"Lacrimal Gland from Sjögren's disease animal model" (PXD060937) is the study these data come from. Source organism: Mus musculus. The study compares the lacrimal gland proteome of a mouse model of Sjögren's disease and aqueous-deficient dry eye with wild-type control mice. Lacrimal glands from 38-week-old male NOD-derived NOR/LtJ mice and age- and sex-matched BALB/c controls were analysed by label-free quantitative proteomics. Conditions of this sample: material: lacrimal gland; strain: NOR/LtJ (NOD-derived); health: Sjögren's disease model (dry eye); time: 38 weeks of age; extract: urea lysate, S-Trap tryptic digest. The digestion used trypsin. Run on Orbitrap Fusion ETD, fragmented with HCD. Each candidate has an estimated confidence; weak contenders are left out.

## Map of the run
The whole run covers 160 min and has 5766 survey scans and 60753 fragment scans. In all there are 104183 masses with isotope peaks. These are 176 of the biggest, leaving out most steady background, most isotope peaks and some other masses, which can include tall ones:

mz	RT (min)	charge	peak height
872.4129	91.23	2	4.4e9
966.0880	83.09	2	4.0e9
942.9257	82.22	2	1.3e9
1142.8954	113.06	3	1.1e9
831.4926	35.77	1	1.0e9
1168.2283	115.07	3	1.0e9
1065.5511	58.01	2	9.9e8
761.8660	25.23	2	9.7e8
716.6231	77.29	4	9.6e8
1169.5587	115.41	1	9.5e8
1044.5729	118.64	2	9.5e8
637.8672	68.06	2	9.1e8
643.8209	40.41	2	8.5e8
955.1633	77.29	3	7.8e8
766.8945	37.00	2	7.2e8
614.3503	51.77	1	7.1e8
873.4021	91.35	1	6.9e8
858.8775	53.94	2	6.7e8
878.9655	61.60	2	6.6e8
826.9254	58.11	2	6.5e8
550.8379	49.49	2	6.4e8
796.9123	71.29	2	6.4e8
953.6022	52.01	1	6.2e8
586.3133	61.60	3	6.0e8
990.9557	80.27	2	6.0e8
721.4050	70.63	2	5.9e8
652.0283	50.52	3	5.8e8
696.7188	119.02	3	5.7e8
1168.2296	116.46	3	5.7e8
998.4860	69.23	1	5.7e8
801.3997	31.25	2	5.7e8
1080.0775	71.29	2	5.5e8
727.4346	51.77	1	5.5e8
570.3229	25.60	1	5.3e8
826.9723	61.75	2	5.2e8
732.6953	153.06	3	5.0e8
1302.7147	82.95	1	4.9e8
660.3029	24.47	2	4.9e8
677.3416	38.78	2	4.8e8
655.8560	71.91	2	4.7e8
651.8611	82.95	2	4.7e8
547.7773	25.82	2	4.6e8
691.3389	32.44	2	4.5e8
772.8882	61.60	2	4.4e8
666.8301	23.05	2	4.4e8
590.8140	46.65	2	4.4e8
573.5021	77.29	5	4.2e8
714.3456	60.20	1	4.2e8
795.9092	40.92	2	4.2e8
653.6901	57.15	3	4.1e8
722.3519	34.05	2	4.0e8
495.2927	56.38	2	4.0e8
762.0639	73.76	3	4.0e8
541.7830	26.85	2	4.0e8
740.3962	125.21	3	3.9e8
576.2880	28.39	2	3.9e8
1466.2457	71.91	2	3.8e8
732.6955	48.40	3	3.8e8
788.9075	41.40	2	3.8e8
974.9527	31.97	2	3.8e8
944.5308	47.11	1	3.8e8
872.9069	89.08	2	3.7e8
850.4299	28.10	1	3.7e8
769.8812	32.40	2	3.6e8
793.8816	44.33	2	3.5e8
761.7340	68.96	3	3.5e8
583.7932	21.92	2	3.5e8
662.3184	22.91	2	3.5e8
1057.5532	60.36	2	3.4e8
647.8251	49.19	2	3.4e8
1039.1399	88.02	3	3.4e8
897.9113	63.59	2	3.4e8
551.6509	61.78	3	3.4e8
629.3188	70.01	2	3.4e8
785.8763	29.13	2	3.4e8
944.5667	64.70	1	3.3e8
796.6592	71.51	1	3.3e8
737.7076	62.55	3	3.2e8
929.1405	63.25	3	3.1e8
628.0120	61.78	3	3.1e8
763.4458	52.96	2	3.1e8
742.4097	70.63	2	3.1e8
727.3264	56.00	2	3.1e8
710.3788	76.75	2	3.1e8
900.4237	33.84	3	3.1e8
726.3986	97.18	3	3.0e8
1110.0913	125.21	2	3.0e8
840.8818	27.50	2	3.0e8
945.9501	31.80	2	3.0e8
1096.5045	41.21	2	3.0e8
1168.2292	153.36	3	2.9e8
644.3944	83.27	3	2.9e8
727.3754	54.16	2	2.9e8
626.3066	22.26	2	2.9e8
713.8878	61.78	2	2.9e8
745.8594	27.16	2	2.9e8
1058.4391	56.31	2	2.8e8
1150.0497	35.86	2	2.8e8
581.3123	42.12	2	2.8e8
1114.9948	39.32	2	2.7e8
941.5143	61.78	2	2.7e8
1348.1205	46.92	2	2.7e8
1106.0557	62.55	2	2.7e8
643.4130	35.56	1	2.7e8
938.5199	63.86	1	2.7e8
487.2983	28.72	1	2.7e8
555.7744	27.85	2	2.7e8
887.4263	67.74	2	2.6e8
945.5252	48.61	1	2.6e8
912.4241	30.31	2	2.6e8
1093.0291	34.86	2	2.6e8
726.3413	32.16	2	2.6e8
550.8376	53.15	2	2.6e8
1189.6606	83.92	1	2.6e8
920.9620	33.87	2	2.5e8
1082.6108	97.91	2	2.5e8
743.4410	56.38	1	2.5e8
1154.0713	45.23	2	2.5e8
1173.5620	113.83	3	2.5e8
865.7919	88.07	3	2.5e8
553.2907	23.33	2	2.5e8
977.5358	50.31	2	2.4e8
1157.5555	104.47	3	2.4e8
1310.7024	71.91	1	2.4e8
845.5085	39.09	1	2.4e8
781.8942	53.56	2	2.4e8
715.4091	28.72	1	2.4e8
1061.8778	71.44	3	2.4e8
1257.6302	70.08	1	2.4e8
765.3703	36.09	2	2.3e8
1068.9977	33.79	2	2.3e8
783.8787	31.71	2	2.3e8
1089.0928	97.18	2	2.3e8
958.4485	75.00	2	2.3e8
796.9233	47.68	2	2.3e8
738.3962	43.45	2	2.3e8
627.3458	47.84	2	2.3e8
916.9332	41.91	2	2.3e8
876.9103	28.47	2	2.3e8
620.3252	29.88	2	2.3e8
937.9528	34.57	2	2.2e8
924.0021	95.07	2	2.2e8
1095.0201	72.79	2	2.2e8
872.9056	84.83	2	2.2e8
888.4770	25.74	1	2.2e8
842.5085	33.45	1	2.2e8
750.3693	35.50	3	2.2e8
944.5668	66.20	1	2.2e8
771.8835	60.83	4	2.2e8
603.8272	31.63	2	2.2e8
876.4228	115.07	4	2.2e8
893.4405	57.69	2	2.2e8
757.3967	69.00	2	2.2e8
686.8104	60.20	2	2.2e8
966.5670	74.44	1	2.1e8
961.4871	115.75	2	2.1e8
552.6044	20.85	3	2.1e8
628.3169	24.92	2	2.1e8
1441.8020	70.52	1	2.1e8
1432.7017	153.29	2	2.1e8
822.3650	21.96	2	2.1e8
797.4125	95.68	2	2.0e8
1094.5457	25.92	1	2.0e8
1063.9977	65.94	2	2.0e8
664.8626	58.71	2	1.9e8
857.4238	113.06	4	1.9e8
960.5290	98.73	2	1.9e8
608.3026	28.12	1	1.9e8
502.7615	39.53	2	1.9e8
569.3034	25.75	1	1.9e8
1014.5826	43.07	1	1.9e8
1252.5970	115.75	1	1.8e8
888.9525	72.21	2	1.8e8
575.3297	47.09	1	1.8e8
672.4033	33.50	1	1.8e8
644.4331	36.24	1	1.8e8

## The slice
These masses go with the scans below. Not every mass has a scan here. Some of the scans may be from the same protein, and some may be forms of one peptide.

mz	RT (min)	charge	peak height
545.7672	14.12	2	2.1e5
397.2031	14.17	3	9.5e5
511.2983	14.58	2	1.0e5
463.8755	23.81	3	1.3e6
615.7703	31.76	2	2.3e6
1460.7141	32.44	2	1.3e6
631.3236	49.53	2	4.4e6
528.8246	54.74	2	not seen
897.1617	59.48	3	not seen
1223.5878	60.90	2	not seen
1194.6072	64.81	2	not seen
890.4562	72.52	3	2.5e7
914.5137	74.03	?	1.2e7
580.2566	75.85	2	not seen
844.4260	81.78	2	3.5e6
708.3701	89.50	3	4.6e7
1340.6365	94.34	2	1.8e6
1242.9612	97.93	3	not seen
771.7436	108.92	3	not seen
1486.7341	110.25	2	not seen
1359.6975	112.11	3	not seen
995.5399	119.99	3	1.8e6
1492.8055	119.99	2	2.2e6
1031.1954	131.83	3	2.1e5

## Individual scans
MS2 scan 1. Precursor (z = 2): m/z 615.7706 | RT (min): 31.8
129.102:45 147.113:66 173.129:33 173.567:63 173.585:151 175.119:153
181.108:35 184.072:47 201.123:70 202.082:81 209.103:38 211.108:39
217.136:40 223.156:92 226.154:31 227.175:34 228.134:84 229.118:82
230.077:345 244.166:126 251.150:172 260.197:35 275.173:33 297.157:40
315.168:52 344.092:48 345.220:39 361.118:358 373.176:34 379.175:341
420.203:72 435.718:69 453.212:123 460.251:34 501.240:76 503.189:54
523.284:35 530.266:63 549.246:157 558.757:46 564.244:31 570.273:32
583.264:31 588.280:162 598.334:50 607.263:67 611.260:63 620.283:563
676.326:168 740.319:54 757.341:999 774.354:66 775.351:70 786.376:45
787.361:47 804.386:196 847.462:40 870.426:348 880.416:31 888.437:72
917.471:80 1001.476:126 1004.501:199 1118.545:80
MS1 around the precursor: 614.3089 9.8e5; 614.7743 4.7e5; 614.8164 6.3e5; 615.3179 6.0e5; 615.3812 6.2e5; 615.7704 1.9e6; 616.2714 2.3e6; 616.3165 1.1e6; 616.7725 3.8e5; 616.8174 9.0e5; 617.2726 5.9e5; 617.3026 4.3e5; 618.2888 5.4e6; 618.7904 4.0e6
Peak assignments: 175.119 = y1, 420.203 = y3, 549.246 = y4, 620.283 = y5, 757.341 = y6, 379.175 = y6^2+, 870.426 = y7, 435.718 = y7^2+, 501.240 = y8^2+, 230.077 = b2, 361.118 = b3, 611.260 = b5, 740.319 = y6-NH3, 344.092 = b3-NH3, 202.082 = a2, 583.264 = a5, 607.263 = p-NH3^2+, 181.108 = internal HA-CO, 209.103 = internal HA, 223.156 = internal IH-CO, 251.150 = internal IH
Suggested sequence: NDMIHAENMR
How sure: firm, 99%
From: Moesin (Msn, P26041)

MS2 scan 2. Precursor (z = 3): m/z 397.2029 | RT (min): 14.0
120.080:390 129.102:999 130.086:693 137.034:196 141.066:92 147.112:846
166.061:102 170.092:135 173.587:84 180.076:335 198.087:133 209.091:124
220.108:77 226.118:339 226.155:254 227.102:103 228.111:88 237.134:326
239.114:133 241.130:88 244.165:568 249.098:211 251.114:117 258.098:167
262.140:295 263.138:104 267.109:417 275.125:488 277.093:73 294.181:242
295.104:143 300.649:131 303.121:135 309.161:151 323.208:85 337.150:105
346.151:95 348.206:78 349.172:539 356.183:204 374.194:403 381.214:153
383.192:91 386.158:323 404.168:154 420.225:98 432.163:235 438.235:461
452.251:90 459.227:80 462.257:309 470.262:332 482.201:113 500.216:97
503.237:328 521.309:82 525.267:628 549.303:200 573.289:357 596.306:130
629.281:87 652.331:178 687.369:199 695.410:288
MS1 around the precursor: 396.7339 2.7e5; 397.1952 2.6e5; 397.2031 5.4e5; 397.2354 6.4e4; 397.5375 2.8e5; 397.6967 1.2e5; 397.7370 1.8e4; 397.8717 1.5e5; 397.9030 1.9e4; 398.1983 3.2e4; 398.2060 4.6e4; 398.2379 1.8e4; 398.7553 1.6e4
Peak assignments: 147.112 = y1, 262.140 = y2, 349.172 = y3, 462.257 = y4, 687.369 = y6, 237.134 = b2, 374.194 = b3, 503.237 = b4, 300.649 = b5^2+, 129.102 = y1-H2O, 130.086 = y1-NH3, 573.289 = y5-NH3, 356.183 = b3-H2O, 386.158 = internal HHE-H2O, 404.168 = internal HHE
Suggested sequence: VHHEPQLSDK
How sure: firm, 99%
From: Calumenin (Calu, O35887)

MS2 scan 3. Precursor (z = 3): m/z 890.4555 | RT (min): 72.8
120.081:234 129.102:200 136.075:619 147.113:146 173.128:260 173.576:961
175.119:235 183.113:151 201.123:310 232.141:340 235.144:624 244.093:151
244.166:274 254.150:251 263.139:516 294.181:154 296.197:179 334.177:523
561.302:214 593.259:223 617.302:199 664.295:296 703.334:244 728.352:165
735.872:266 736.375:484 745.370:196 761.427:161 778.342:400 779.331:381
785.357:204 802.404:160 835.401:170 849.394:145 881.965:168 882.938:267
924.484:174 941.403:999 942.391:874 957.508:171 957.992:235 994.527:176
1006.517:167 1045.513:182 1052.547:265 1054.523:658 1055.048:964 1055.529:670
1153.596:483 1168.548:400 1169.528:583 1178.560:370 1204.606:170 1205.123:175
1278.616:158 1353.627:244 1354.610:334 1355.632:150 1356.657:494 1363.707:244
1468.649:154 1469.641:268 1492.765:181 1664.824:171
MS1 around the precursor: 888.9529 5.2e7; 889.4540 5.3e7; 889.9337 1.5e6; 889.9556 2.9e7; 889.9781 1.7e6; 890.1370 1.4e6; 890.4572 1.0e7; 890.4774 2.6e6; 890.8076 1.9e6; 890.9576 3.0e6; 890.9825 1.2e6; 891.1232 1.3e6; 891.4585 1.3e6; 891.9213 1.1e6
Peak assignments: none made
Suggested sequence: unassigned

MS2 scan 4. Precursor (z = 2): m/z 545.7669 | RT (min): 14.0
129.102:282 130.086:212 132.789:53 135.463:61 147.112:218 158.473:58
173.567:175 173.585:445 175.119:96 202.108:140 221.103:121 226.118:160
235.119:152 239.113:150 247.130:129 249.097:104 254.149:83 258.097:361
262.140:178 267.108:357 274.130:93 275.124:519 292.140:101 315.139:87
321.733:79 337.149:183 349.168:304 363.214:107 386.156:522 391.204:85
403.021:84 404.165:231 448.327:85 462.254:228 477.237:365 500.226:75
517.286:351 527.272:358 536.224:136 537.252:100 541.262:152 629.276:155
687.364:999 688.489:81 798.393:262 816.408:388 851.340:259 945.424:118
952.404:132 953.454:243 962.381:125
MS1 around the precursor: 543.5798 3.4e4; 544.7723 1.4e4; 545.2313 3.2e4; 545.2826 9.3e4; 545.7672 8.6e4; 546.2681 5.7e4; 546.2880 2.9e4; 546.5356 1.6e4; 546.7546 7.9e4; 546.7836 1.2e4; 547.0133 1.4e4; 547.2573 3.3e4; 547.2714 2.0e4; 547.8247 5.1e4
Against scan 2, the neutral mass is about 99.07 Da lighter. Shared peaks include scan 2's y1, y2, y3, y4 and y6. Moved by the same mass: scan 2's b3 to 275.124 (b2 here), b4 to 404.165 (b3 here).
Peak assignments: 147.112 = y1, 262.140 = y2, 349.168 = y3, 462.254 = y4, 687.364 = y6, 816.408 = y7, 477.237 = y8^2+, 275.124 = b2, 404.165 = b3, 629.276 = b5, 315.139 = b5^2+, 129.102 = y1-H2O, 130.086 = y1-NH3, 798.393 = y7-H2O, 386.156 = b3-H2O, 247.130 = a2, 537.252 = p-NH3^2+, 226.118 = internal PQ, 239.113 = internal HE-CO, 249.097 = internal HE-H2O, 267.108 = internal HE, 541.262 = internal PQLSD
Suggested sequence: HHEPQLSDK
How sure: firm, 99%
From: Calumenin (Calu, O35887)

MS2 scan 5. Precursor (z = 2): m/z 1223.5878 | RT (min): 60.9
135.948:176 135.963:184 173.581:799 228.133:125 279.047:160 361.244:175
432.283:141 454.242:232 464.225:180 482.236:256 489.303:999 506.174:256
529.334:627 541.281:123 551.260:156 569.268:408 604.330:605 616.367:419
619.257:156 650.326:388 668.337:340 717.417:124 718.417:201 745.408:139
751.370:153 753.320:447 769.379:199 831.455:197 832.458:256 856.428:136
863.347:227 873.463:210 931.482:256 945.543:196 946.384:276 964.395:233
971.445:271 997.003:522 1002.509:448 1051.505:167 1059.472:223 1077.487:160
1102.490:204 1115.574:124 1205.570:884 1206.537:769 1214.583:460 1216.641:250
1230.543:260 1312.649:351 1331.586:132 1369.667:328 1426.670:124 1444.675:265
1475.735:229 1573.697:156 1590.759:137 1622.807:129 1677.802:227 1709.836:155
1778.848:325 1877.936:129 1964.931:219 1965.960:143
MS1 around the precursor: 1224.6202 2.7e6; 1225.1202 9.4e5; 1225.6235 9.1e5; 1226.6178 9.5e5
Peak assignments: 432.283 = y4, 529.334 = y5, 616.367 = y6, 745.408 = y7, 873.463 = y8, 1002.509 = y9, 1216.641 = y11, 1475.735 = y13, 1590.759 = y14, 1677.802 = y15, 1778.848 = y16, 1877.936 = y17, 1964.931 = y18, 1051.505 = y19^2+, 482.236 = b5, 569.268 = b6, 668.337 = b7, 769.379 = b8, 971.445 = b10, 1102.490 = b11, 1230.543 = b12, 1331.586 = b13, 1444.675 = b14, 1573.697 = b15, 464.225 = b5-H2O, 551.260 = b6-H2O, 650.326 = b7-H2O, 751.370 = b8-H2O, 1426.670 = b14-H2O, 454.242 = a5, 1214.583 = p-H2O^2+
Suggested sequence: SGISHSVTSDMQTIEQESPTLAK
How sure: firm, 99%
From: ADP-ribosylation factor GTPase-activating protein 3 (Arfgap3, Q9D8S3)

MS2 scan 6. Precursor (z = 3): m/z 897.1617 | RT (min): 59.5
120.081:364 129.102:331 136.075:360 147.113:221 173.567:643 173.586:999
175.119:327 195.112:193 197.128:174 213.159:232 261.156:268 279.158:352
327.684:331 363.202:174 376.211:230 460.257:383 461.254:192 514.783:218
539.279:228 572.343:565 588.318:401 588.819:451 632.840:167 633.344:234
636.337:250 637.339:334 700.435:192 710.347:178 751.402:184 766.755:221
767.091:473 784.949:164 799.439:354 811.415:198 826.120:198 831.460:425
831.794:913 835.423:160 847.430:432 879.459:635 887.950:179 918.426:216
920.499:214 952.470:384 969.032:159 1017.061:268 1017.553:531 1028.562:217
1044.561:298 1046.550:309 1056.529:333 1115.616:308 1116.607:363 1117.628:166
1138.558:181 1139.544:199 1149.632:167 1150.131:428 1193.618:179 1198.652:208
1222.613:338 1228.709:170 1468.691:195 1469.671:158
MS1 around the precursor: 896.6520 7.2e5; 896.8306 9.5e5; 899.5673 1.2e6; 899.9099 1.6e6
Peak assignments: none made
Suggested sequence: none found

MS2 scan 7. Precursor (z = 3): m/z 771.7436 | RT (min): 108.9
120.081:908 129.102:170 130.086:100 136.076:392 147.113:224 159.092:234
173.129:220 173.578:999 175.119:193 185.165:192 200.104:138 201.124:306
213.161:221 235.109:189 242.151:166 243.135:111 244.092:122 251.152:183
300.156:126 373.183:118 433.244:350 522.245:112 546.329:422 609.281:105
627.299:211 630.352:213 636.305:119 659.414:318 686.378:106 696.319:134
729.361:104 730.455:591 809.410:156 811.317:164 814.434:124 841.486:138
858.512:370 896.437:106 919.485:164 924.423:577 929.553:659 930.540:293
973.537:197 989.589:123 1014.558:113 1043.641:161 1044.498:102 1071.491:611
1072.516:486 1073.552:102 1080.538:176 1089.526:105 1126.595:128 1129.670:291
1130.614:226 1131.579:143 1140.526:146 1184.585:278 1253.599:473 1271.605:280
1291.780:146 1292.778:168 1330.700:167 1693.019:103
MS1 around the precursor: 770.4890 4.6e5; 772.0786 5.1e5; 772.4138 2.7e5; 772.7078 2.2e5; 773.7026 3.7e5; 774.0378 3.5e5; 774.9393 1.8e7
Peak assignments: 147.113 = y1, 433.244 = y5, 546.329 = y6, 659.414 = y7, 730.455 = y8, 858.512 = y9, 929.553 = y10, 1129.670 = y12, 244.092 = b3, 924.423 = b9, 1071.491 = b10, 1184.585 = b11, 1271.605 = b12, 636.305 = b12^2+, 129.102 = y1-H2O, 130.086 = y1-NH3, 201.124 = y2-NH3, 841.486 = y9-NH3, 1253.599 = b12-H2O, 627.299 = b12-H2O^2+, 200.104 = internal AQ, 251.152 = internal IH, 300.156 = internal ADI, 120.081 = F immonium
Suggested sequence: DGADIHSDLFISIAQAILGGTAK
How sure: firm, 99%
From: DnaJ homolog subfamily A member 3, mitochondrial (Dnaja3, Q99M87)

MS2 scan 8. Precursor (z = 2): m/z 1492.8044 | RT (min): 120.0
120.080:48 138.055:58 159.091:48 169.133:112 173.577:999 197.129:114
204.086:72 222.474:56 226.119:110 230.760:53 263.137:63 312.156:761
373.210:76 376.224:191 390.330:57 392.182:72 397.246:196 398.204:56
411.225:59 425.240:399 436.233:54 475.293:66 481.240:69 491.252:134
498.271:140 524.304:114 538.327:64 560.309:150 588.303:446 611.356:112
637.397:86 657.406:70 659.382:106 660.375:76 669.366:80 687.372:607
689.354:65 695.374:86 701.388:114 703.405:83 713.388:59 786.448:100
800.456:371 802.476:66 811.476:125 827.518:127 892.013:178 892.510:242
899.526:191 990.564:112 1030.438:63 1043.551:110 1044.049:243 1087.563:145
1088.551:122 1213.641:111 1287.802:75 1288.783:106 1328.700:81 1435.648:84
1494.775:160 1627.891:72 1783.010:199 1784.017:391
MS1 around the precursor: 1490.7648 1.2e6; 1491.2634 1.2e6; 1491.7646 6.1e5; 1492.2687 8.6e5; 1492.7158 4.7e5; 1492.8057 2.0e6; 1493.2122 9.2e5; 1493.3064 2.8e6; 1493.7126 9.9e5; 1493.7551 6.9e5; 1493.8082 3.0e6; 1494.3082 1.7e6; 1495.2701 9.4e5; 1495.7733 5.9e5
Peak assignments: 657.406 = y5, 827.518 = y7, 990.564 = y8, 1287.802 = y11, 1783.010 = y16, 892.013 = y16^2+, 1043.551 = y19^2+, 524.304 = b5, 637.397 = b6, 800.456 = b7, 899.526 = b8, 786.448 = y14-NH3^2+, 892.510 = y16^2+ 13C, 1044.049 = y19^2+ 13C, 1784.017 = y16 13C
Suggested sequence: IVPVDIYVPGC[+45.9877]PPTAEALLYGILQLQR
How sure: good, 90%
From: NADH dehydrogenase [ubiquinone] iron-sulfur protein 7, mitochondrial (Ndufs7, Q9DC70)

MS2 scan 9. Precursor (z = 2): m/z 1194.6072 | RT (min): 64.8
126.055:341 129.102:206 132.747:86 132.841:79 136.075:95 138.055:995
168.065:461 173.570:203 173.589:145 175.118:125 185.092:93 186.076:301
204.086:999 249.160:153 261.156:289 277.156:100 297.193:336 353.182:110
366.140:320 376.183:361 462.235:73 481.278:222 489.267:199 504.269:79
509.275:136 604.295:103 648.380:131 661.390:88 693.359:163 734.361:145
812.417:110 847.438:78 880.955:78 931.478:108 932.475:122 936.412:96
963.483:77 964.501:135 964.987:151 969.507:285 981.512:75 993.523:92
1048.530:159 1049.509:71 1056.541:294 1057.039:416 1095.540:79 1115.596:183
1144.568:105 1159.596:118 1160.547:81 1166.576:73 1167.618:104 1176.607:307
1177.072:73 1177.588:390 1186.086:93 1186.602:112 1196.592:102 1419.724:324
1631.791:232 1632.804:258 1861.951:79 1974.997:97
Peak assignments: 261.156 = y3, 376.183 = y4, 489.267 = y5, 604.295 = y6, 932.475 = y9, 1095.540 = y10, 1419.724 = y13, 1631.791 = y15, 964.501 = y18^2+, 1056.541 = y20^2+, 277.156 = b2, 969.507 = b9, 129.102 = y1-H2O, 1048.530 = b10-H2O, 249.160 = a2, 1186.086 = p-NH3^2+, 297.193 = internal PAK, 353.182 = internal PSPA, 481.278 = internal PSPAK, 509.275 = internal PAKPD, 136.075 = Y immonium, 1057.039 = y20^2+ 13C, 1632.804 = y15 13C
Suggested sequence: YLPSPAKPDPNLYNTLDLN[+0.9840]GGK
How sure: good, 90%
From: Band 3 anion transport protein (Slc4a1, P04919)

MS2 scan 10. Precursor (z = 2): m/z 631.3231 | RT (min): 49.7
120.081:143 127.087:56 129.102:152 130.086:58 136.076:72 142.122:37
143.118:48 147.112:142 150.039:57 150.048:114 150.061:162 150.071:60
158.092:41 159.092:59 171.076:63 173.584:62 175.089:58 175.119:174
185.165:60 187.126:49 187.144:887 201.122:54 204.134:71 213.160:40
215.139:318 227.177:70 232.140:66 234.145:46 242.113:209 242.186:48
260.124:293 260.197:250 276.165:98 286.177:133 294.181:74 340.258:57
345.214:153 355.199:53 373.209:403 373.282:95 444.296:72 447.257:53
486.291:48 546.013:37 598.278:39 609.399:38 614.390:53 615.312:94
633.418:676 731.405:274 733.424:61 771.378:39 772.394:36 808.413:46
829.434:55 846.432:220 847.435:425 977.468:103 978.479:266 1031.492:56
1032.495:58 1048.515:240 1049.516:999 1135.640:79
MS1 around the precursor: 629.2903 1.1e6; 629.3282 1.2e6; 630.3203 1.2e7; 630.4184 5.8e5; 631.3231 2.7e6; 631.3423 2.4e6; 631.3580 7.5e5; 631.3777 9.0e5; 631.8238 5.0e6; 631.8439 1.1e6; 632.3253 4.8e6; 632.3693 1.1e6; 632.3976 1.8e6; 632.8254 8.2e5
Peak assignments: none made
Suggested sequence: no reliable match

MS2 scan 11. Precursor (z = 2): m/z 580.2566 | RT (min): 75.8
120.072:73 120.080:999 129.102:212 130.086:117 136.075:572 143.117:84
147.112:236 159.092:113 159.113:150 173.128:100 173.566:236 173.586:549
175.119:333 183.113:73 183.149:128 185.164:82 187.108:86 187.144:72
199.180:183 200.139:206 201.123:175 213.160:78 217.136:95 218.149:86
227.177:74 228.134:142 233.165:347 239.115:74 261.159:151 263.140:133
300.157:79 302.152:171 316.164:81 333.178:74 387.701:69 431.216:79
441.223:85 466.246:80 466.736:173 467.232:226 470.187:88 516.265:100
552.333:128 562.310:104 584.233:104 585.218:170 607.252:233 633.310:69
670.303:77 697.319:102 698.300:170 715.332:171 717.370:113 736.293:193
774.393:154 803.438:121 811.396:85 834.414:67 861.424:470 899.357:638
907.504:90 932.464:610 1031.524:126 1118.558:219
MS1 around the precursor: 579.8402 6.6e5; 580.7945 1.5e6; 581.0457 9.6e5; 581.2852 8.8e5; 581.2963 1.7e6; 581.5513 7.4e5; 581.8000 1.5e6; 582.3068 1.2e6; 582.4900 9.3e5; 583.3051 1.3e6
Peak assignments: 175.119 = y1, 607.252 = y4, 736.293 = y5, 899.357 = y6, 261.159 = b2, 441.223 = y3-NH3, 233.165 = a2, 120.080 = F immonium, 136.075 = Y immonium, 159.092 = W immonium
Suggested sequence: FLYEC[+45.9877]PWR
How sure: good, 95%
From: Pyruvate carboxylase, mitochondrial (Pc, Q05920)

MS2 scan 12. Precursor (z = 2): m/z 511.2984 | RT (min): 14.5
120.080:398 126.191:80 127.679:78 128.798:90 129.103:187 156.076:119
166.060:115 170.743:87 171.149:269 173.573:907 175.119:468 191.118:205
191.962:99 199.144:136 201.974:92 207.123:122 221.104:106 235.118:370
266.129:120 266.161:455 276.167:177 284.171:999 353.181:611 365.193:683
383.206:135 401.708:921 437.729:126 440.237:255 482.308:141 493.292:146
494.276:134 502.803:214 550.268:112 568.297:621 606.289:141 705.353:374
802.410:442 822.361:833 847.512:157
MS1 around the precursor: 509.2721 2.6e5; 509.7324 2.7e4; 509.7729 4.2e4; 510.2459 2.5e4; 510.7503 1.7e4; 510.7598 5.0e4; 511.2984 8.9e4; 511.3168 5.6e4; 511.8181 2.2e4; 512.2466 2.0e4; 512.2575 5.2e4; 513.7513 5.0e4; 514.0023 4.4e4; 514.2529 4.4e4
Peak assignments: none made
Suggested sequence: not identified

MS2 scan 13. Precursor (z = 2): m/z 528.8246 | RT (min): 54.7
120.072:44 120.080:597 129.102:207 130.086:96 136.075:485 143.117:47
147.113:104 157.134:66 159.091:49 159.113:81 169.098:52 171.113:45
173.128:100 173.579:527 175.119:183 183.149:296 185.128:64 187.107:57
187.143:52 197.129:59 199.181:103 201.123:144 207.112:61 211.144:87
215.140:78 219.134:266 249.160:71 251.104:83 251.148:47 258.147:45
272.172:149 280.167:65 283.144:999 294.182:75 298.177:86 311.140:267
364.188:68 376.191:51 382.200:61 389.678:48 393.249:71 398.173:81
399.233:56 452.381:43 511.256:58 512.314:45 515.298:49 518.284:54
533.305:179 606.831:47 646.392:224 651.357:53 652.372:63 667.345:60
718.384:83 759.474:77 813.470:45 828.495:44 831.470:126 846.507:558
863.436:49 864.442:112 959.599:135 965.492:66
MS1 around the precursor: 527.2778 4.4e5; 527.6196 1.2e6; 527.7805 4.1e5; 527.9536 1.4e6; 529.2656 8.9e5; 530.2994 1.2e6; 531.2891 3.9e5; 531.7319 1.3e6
Peak assignments: 175.119 = y1, 533.305 = y5, 646.392 = y6, 759.474 = y7, 846.507 = y8, 959.599 = y9, 211.144 = b2, 298.177 = b3, 515.298 = y5-H2O, 828.495 = y8-H2O, 280.167 = b3-H2O, 393.249 = b4-H2O, 183.149 = a2, 258.147 = internal IGS
Suggested sequence: PLSLIGSTLR
How sure: firm, 99%
From: Dedicator of cytokinesis protein 10 (Dock10, Q8BZN6)

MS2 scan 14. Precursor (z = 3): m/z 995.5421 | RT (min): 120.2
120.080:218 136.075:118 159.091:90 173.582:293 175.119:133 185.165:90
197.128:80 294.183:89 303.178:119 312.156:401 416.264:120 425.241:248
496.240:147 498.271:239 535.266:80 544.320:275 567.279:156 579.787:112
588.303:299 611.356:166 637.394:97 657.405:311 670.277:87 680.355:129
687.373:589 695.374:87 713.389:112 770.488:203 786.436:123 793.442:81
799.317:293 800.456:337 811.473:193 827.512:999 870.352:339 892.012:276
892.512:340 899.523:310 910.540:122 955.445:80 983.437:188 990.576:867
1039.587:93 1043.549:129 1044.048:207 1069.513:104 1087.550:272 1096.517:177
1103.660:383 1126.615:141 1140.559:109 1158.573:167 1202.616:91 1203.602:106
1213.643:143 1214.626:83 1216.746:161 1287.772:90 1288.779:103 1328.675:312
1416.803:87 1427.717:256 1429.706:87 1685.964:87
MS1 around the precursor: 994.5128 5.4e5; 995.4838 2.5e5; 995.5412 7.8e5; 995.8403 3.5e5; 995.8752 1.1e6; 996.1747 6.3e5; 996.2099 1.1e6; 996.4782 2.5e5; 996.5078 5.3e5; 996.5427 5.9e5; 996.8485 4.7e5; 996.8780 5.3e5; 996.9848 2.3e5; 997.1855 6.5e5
The same neutral mass as scan 8, at another charge and at about the same time. Shared peaks include scan 8's b6, b7, b8, y5, y7, y8, y16^2+ and y19^2+.
Peak assignments: 175.119 = y1, 303.178 = y2, 416.264 = y3, 544.320 = y4, 657.405 = y5, 770.488 = y6, 827.512 = y7, 990.576 = y8, 1103.660 = y9, 1216.746 = y10, 1287.772 = y11, 1685.964 = y15, 892.012 = y16^2+, 1043.549 = y19^2+, 637.394 = b6, 800.456 = b7, 899.523 = b8, 185.165 = a2, 197.128 = internal VP, 312.156 = internal PVD, 425.241 = internal PVDI, 496.240 = internal PPTAE, 567.279 = internal PPTAEA, 588.303 = internal PVDIY, 687.373 = internal PVDIYV, 136.075 = Y immonium, 892.512 = y16^2+ 13C, 1044.048 = y19^2+ 13C, 1288.779 = y11 13C
Suggested sequence: IVPVDIYVPGC[+45.9877]PPTAEALLYGILQLQR
How sure: firm, 99%
From: NADH dehydrogenase [ubiquinone] iron-sulfur protein 7, mitochondrial (Ndufs7, Q9DC70)
Likely co-fragmented peptide: TGPAATTLSDTAAAESLVDSSEVTVIGFFK/3 at m/z 995.84, with 294.183 = y2, 498.271 = y4, 611.356 = y5, 713.389 = b8, 811.473 = y7, 910.540 = y8, 1039.587 = y9, 1126.615 = y10, 1158.573 = b13, 1213.643 = y11, 1328.675 = y12

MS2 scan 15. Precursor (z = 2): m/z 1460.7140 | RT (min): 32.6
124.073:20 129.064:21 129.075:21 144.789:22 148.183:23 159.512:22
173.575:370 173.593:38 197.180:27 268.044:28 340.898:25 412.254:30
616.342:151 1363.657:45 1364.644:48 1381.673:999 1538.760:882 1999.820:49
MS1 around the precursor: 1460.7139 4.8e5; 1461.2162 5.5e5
Peak assignments: none made
Suggested sequence: none found

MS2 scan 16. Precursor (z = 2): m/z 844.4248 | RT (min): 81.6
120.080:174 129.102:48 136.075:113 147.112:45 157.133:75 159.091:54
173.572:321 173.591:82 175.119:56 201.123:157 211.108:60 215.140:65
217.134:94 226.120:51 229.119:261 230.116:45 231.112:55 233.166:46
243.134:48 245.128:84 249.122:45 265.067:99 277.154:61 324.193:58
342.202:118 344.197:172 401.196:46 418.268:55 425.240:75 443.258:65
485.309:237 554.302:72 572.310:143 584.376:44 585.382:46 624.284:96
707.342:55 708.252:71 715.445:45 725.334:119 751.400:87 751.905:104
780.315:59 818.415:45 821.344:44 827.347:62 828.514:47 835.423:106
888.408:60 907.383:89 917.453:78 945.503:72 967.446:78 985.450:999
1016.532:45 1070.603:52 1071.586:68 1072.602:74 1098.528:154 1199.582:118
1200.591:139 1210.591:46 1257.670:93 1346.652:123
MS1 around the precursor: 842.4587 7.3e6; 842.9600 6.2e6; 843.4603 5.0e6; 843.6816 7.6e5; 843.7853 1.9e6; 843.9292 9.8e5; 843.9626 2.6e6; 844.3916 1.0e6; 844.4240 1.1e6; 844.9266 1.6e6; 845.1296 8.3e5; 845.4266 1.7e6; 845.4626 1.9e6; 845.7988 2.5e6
Peak assignments: 147.112 = y1, 418.268 = y4, 624.284 = y6, 725.334 = y7, 888.408 = y8, 985.450 = y9, 1098.528 = y10, 1199.582 = y11, 1346.652 = y12, 229.119 = b2, 342.202 = b3, 129.102 = y1-H2O, 967.446 = y9-H2O, 211.108 = b2-H2O, 324.193 = b3-H2O, 572.310 = b5-H2O, 945.503 = b8-H2O, 201.123 = a2, 835.423 = p-H2O^2+, 215.140 = internal TI, 231.112 = internal FT-H2O, 249.122 = internal FT, 120.080 = F immonium, 136.075 = Y immonium, 1200.591 = y11 13C
Suggested sequence: EVIFTIPYTGC[+45.9877]GTIK
How sure: firm, 99%
From: Scavenger receptor cysteine-rich domain-containing protein DMBT1 (Dmbt1, Q60997)

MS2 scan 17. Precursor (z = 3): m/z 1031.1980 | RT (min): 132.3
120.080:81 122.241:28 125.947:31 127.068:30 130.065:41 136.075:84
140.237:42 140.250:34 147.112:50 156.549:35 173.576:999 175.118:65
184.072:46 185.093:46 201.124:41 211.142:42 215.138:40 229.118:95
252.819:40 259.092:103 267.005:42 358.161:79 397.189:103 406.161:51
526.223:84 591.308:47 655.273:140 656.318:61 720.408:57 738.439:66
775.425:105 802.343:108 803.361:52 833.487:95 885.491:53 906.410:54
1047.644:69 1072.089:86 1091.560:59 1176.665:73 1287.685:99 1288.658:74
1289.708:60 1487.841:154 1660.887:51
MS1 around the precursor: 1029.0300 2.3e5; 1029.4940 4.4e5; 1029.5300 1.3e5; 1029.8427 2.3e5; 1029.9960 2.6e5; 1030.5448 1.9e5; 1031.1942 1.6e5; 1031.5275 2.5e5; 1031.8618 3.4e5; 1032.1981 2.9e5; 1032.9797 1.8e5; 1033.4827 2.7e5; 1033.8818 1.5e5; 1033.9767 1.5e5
Peak assignments: 147.112 = y1, 720.408 = y6, 833.487 = y7, 1176.665 = y10, 1487.841 = y13, 1072.089 = y20^2+, 397.189 = b3, 526.223 = b4, 655.273 = b5, 802.343 = b6, 358.161 = internal VEE, 406.161 = internal EEF, 120.080 = F immonium
Suggested sequence: [-17.0265]-QWVEEFFPSVSLGDPTLETLLQQFGLK
How sure: good, 90%
From: Lipase maturation factor 2 (Lmf2, Q8C3X8)

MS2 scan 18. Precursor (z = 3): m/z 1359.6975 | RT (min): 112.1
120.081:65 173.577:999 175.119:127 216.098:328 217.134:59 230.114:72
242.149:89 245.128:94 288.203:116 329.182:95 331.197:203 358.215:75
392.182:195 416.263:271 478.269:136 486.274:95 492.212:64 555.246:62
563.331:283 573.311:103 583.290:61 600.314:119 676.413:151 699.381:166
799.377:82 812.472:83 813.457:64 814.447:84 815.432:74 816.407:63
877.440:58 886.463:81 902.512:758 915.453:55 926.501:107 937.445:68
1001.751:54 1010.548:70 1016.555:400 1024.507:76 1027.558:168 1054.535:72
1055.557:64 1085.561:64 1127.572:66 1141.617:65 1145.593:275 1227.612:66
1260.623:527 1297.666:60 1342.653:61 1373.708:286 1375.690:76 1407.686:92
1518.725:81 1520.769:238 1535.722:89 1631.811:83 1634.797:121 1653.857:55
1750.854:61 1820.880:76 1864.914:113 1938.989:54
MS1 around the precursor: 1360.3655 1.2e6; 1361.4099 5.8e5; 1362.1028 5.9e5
Peak assignments: 175.119 = y1, 288.203 = y2, 416.263 = y3, 563.331 = y4, 676.413 = y5, 902.512 = y7, 1016.555 = y8, 1145.593 = y9, 1260.623 = y10, 1373.708 = y11, 1520.769 = y12, 1864.914 = y15, 216.098 = b2, 329.182 = b3, 814.447 = b7, 1027.558 = b9, 1631.811 = y13-NH3, 816.407 = y13-NH3^2+, 1024.507 = y17-NH3^2+, 217.134 = internal PF-CO, 230.114 = internal TQ, 242.149 = internal LQ, 245.128 = internal PF, 358.215 = internal IPF, 486.274 = internal PFLQ, 492.212 = internal DTQF, 600.314 = internal PFLQN, 699.381 = internal PFLQNV, 120.081 = F immonium
Suggested sequence: TNIPFLQNVLNNQQFLAGTVDTQFIDENPELFQLR
How sure: firm, 99%
From: Pyruvate carboxylase, mitochondrial (Pc, Q05920)

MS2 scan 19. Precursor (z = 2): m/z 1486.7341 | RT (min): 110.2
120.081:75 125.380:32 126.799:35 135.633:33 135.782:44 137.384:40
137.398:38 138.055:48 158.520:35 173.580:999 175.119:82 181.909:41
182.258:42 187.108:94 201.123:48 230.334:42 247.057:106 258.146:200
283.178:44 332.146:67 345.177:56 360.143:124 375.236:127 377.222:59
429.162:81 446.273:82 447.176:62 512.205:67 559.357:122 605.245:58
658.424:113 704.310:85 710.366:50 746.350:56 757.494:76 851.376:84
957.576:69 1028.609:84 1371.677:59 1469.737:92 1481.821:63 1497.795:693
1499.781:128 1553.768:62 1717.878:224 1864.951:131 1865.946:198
Peak assignments: 175.119 = y1, 375.236 = y3, 446.273 = y4, 559.357 = y5, 658.424 = y6, 757.494 = y7, 957.576 = y9, 1028.609 = y10, 1497.795 = y14, 1717.878 = y16, 1864.951 = y17, 187.108 = b2, 258.146 = b3, 851.376 = b8, 201.123 = internal IS, 247.057 = internal PC[+45.9877], 345.177 = internal STGV, 360.143 = internal PC[+45.9877]I, 447.176 = internal PC[+45.9877]IS, 605.245 = internal PC[+45.9877]ISTG, 120.081 = F immonium, 1865.946 = y17 13C
Suggested sequence: SVAFPC[+45.9877]ISTGVFGYPNEEAAEVVLASLR
How sure: firm, 99%
From: ADP-ribose glycohydrolase MACROD1 (Macrod1, Q922B1)

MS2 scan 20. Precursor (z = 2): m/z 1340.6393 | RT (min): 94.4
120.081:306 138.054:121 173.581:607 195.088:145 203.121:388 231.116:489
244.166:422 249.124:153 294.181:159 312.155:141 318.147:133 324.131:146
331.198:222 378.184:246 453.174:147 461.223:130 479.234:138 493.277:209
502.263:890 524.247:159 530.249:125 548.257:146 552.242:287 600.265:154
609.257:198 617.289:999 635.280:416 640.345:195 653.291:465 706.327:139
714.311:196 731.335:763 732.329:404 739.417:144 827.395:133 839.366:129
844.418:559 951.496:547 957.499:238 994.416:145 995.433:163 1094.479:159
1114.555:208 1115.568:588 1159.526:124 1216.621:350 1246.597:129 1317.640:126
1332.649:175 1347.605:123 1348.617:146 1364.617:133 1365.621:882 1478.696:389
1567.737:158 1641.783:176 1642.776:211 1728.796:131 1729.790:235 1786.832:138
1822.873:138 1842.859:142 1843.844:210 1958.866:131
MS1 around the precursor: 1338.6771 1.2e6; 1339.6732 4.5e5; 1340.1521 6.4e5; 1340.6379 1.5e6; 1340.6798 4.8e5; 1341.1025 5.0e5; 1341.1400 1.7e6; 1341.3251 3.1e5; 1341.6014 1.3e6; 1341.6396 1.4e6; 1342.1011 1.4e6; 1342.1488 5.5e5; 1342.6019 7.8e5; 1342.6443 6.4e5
Peak assignments: 294.181 = y2, 493.277 = y4, 640.345 = y5, 739.417 = y6, 951.496 = y8, 1114.555 = y9, 195.088 = b2, 324.131 = b3, 453.174 = b4, 552.242 = b5, 653.291 = b6, 994.416 = b9, 1364.617 = b13, 1729.790 = b16, 635.280 = b6-H2O, 732.329 = b7-H2O, 524.247 = a5, 312.155 = internal PDV, 120.081 = F immonium
Suggested sequence: HGEEVTPEDVLSAAMYPDVFAQFK
How sure: firm, 99%
From: Pyruvate carboxylase, mitochondrial (Pc, Q05920)

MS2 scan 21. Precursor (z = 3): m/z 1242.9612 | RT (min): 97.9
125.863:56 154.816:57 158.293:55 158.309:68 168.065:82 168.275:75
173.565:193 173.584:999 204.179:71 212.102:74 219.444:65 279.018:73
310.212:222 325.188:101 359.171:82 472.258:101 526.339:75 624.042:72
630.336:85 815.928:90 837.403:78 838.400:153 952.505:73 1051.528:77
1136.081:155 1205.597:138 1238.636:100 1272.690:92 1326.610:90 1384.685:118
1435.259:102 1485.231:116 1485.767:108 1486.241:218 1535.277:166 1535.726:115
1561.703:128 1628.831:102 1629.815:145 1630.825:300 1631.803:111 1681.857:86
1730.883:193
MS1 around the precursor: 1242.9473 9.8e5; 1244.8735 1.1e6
Peak assignments: 1561.703 = y13, 1136.081 = y20^2+, 1384.685 = y24^2+, 1535.277 = y27^2+, 325.188 = b3, 472.258 = b4
Suggested sequence: IPNFWVTTFVNHPQ[+0.9840]VSALLGEEDEEALHYLTR
How sure: speculative, 25%
Runners-up: IPNFWVTTFVN[+0.9840]HPQVSALLGEEDEEALHYLTR (speculative, 10%); IPNFWVTTFVNHPQVSALLGEEDEEALHYLTR at M+1 (speculative, 5%)
From: Protein SET (Set, Q9EQU5), if the peptide is right

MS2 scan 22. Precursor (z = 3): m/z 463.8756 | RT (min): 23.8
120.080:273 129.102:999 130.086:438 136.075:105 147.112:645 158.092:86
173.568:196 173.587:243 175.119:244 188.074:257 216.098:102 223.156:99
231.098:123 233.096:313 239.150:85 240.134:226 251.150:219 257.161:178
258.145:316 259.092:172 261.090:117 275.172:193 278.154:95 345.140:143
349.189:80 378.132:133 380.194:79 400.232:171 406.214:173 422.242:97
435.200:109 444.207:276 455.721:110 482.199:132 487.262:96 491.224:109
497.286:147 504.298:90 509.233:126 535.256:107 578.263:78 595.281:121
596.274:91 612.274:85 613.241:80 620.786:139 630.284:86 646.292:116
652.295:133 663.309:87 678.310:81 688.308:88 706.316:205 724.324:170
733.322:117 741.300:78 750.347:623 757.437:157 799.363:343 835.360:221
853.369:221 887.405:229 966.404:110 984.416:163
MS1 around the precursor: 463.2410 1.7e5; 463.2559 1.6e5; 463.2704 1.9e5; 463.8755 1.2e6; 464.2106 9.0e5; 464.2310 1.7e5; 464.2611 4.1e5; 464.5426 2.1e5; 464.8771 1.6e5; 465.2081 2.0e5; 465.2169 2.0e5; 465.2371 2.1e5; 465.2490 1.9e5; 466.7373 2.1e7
Peak assignments: 147.112 = y1, 275.172 = y2, 406.214 = y3, 535.256 = y4, 663.309 = y5, 750.347 = y6, 887.405 = y7, 444.207 = y7^2+, 261.090 = b2, 984.416 = b8, 129.102 = y1-H2O, 130.086 = y1-NH3, 257.161 = y2-H2O, 258.145 = y2-NH3, 646.292 = y5-NH3, 733.322 = y6-NH3, 435.200 = y7-H2O^2+, 620.786 = y10-H2O^2+, 966.404 = b8-H2O, 233.096 = a2, 345.140 = internal SQE, 380.194 = internal ELH, 482.199 = internal HSQE, 509.233 = internal EELH
Suggested sequence: MEELHSQEMQK
How sure: firm, 99%
From: Splicing factor, proline- and glutamine-rich (Sfpq, Q8VIJ6)

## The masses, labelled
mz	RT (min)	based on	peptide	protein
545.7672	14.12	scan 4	HHEPQLSDK	Calu
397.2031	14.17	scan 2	VHHEPQLSDK	Calu
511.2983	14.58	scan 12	unknown	-
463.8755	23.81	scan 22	MEELHSQEMQK	Sfpq
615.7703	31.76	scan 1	NDMIHAENMR	Msn
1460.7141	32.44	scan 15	unknown	-
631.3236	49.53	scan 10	unknown	-
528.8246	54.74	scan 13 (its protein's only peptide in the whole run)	PLSLIGSTLR	Dock10 (rests on one peptide)
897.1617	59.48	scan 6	unknown	-
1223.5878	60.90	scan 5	SGISHSVTSDMQTIEQESPTLAK	Arfgap3
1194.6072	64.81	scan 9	YLPSPAKPDPNLYNTLDLN[+0.9840]GGK	Slc4a1
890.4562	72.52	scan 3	unknown	-
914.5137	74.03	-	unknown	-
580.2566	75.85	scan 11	FLYEC[+45.9877]PWR	Pc
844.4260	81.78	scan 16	EVIFTIPYTGC[+45.9877]GTIK	Dmbt1
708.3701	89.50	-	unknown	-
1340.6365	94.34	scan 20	HGEEVTPEDVLSAAMYPDVFAQFK	Pc
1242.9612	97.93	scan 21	IPNFWVTTFVNHPQ[+0.9840]VSALLGEEDEEALHYLTR (only a guess)	Set, if the peptide is right
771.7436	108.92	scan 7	DGADIHSDLFISIAQAILGGTAK	Dnaja3
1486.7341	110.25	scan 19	SVAFPC[+45.9877]ISTGVFGYPNEEAAEVVLASLR	Macrod1
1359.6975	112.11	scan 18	TNIPFLQNVLNNQQFLAGTVDTQFIDENPELFQLR	Pc
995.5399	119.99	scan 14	IVPVDIYVPGC[+45.9877]PPTAEALLYGILQLQR	Ndufs7
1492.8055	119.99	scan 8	IVPVDIYVPGC[+45.9877]PPTAEALLYGILQLQR	Ndufs7
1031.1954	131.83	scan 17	[-17.0265]-QWVEEFFPSVSLGDPTLETLLQQFGLK	Lmf2

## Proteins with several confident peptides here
- Scans 2 and 4: 2 peptides of Calumenin (Calu, O35887). These scans cover residues 28-37 of its 315 residues.
- Scans 11, 18 and 20: 3 peptides of Pyruvate carboxylase, mitochondrial (Pc, Q05920). These scans cover residues 457-491, 618-625 and 998-1021 of its 1178 residues.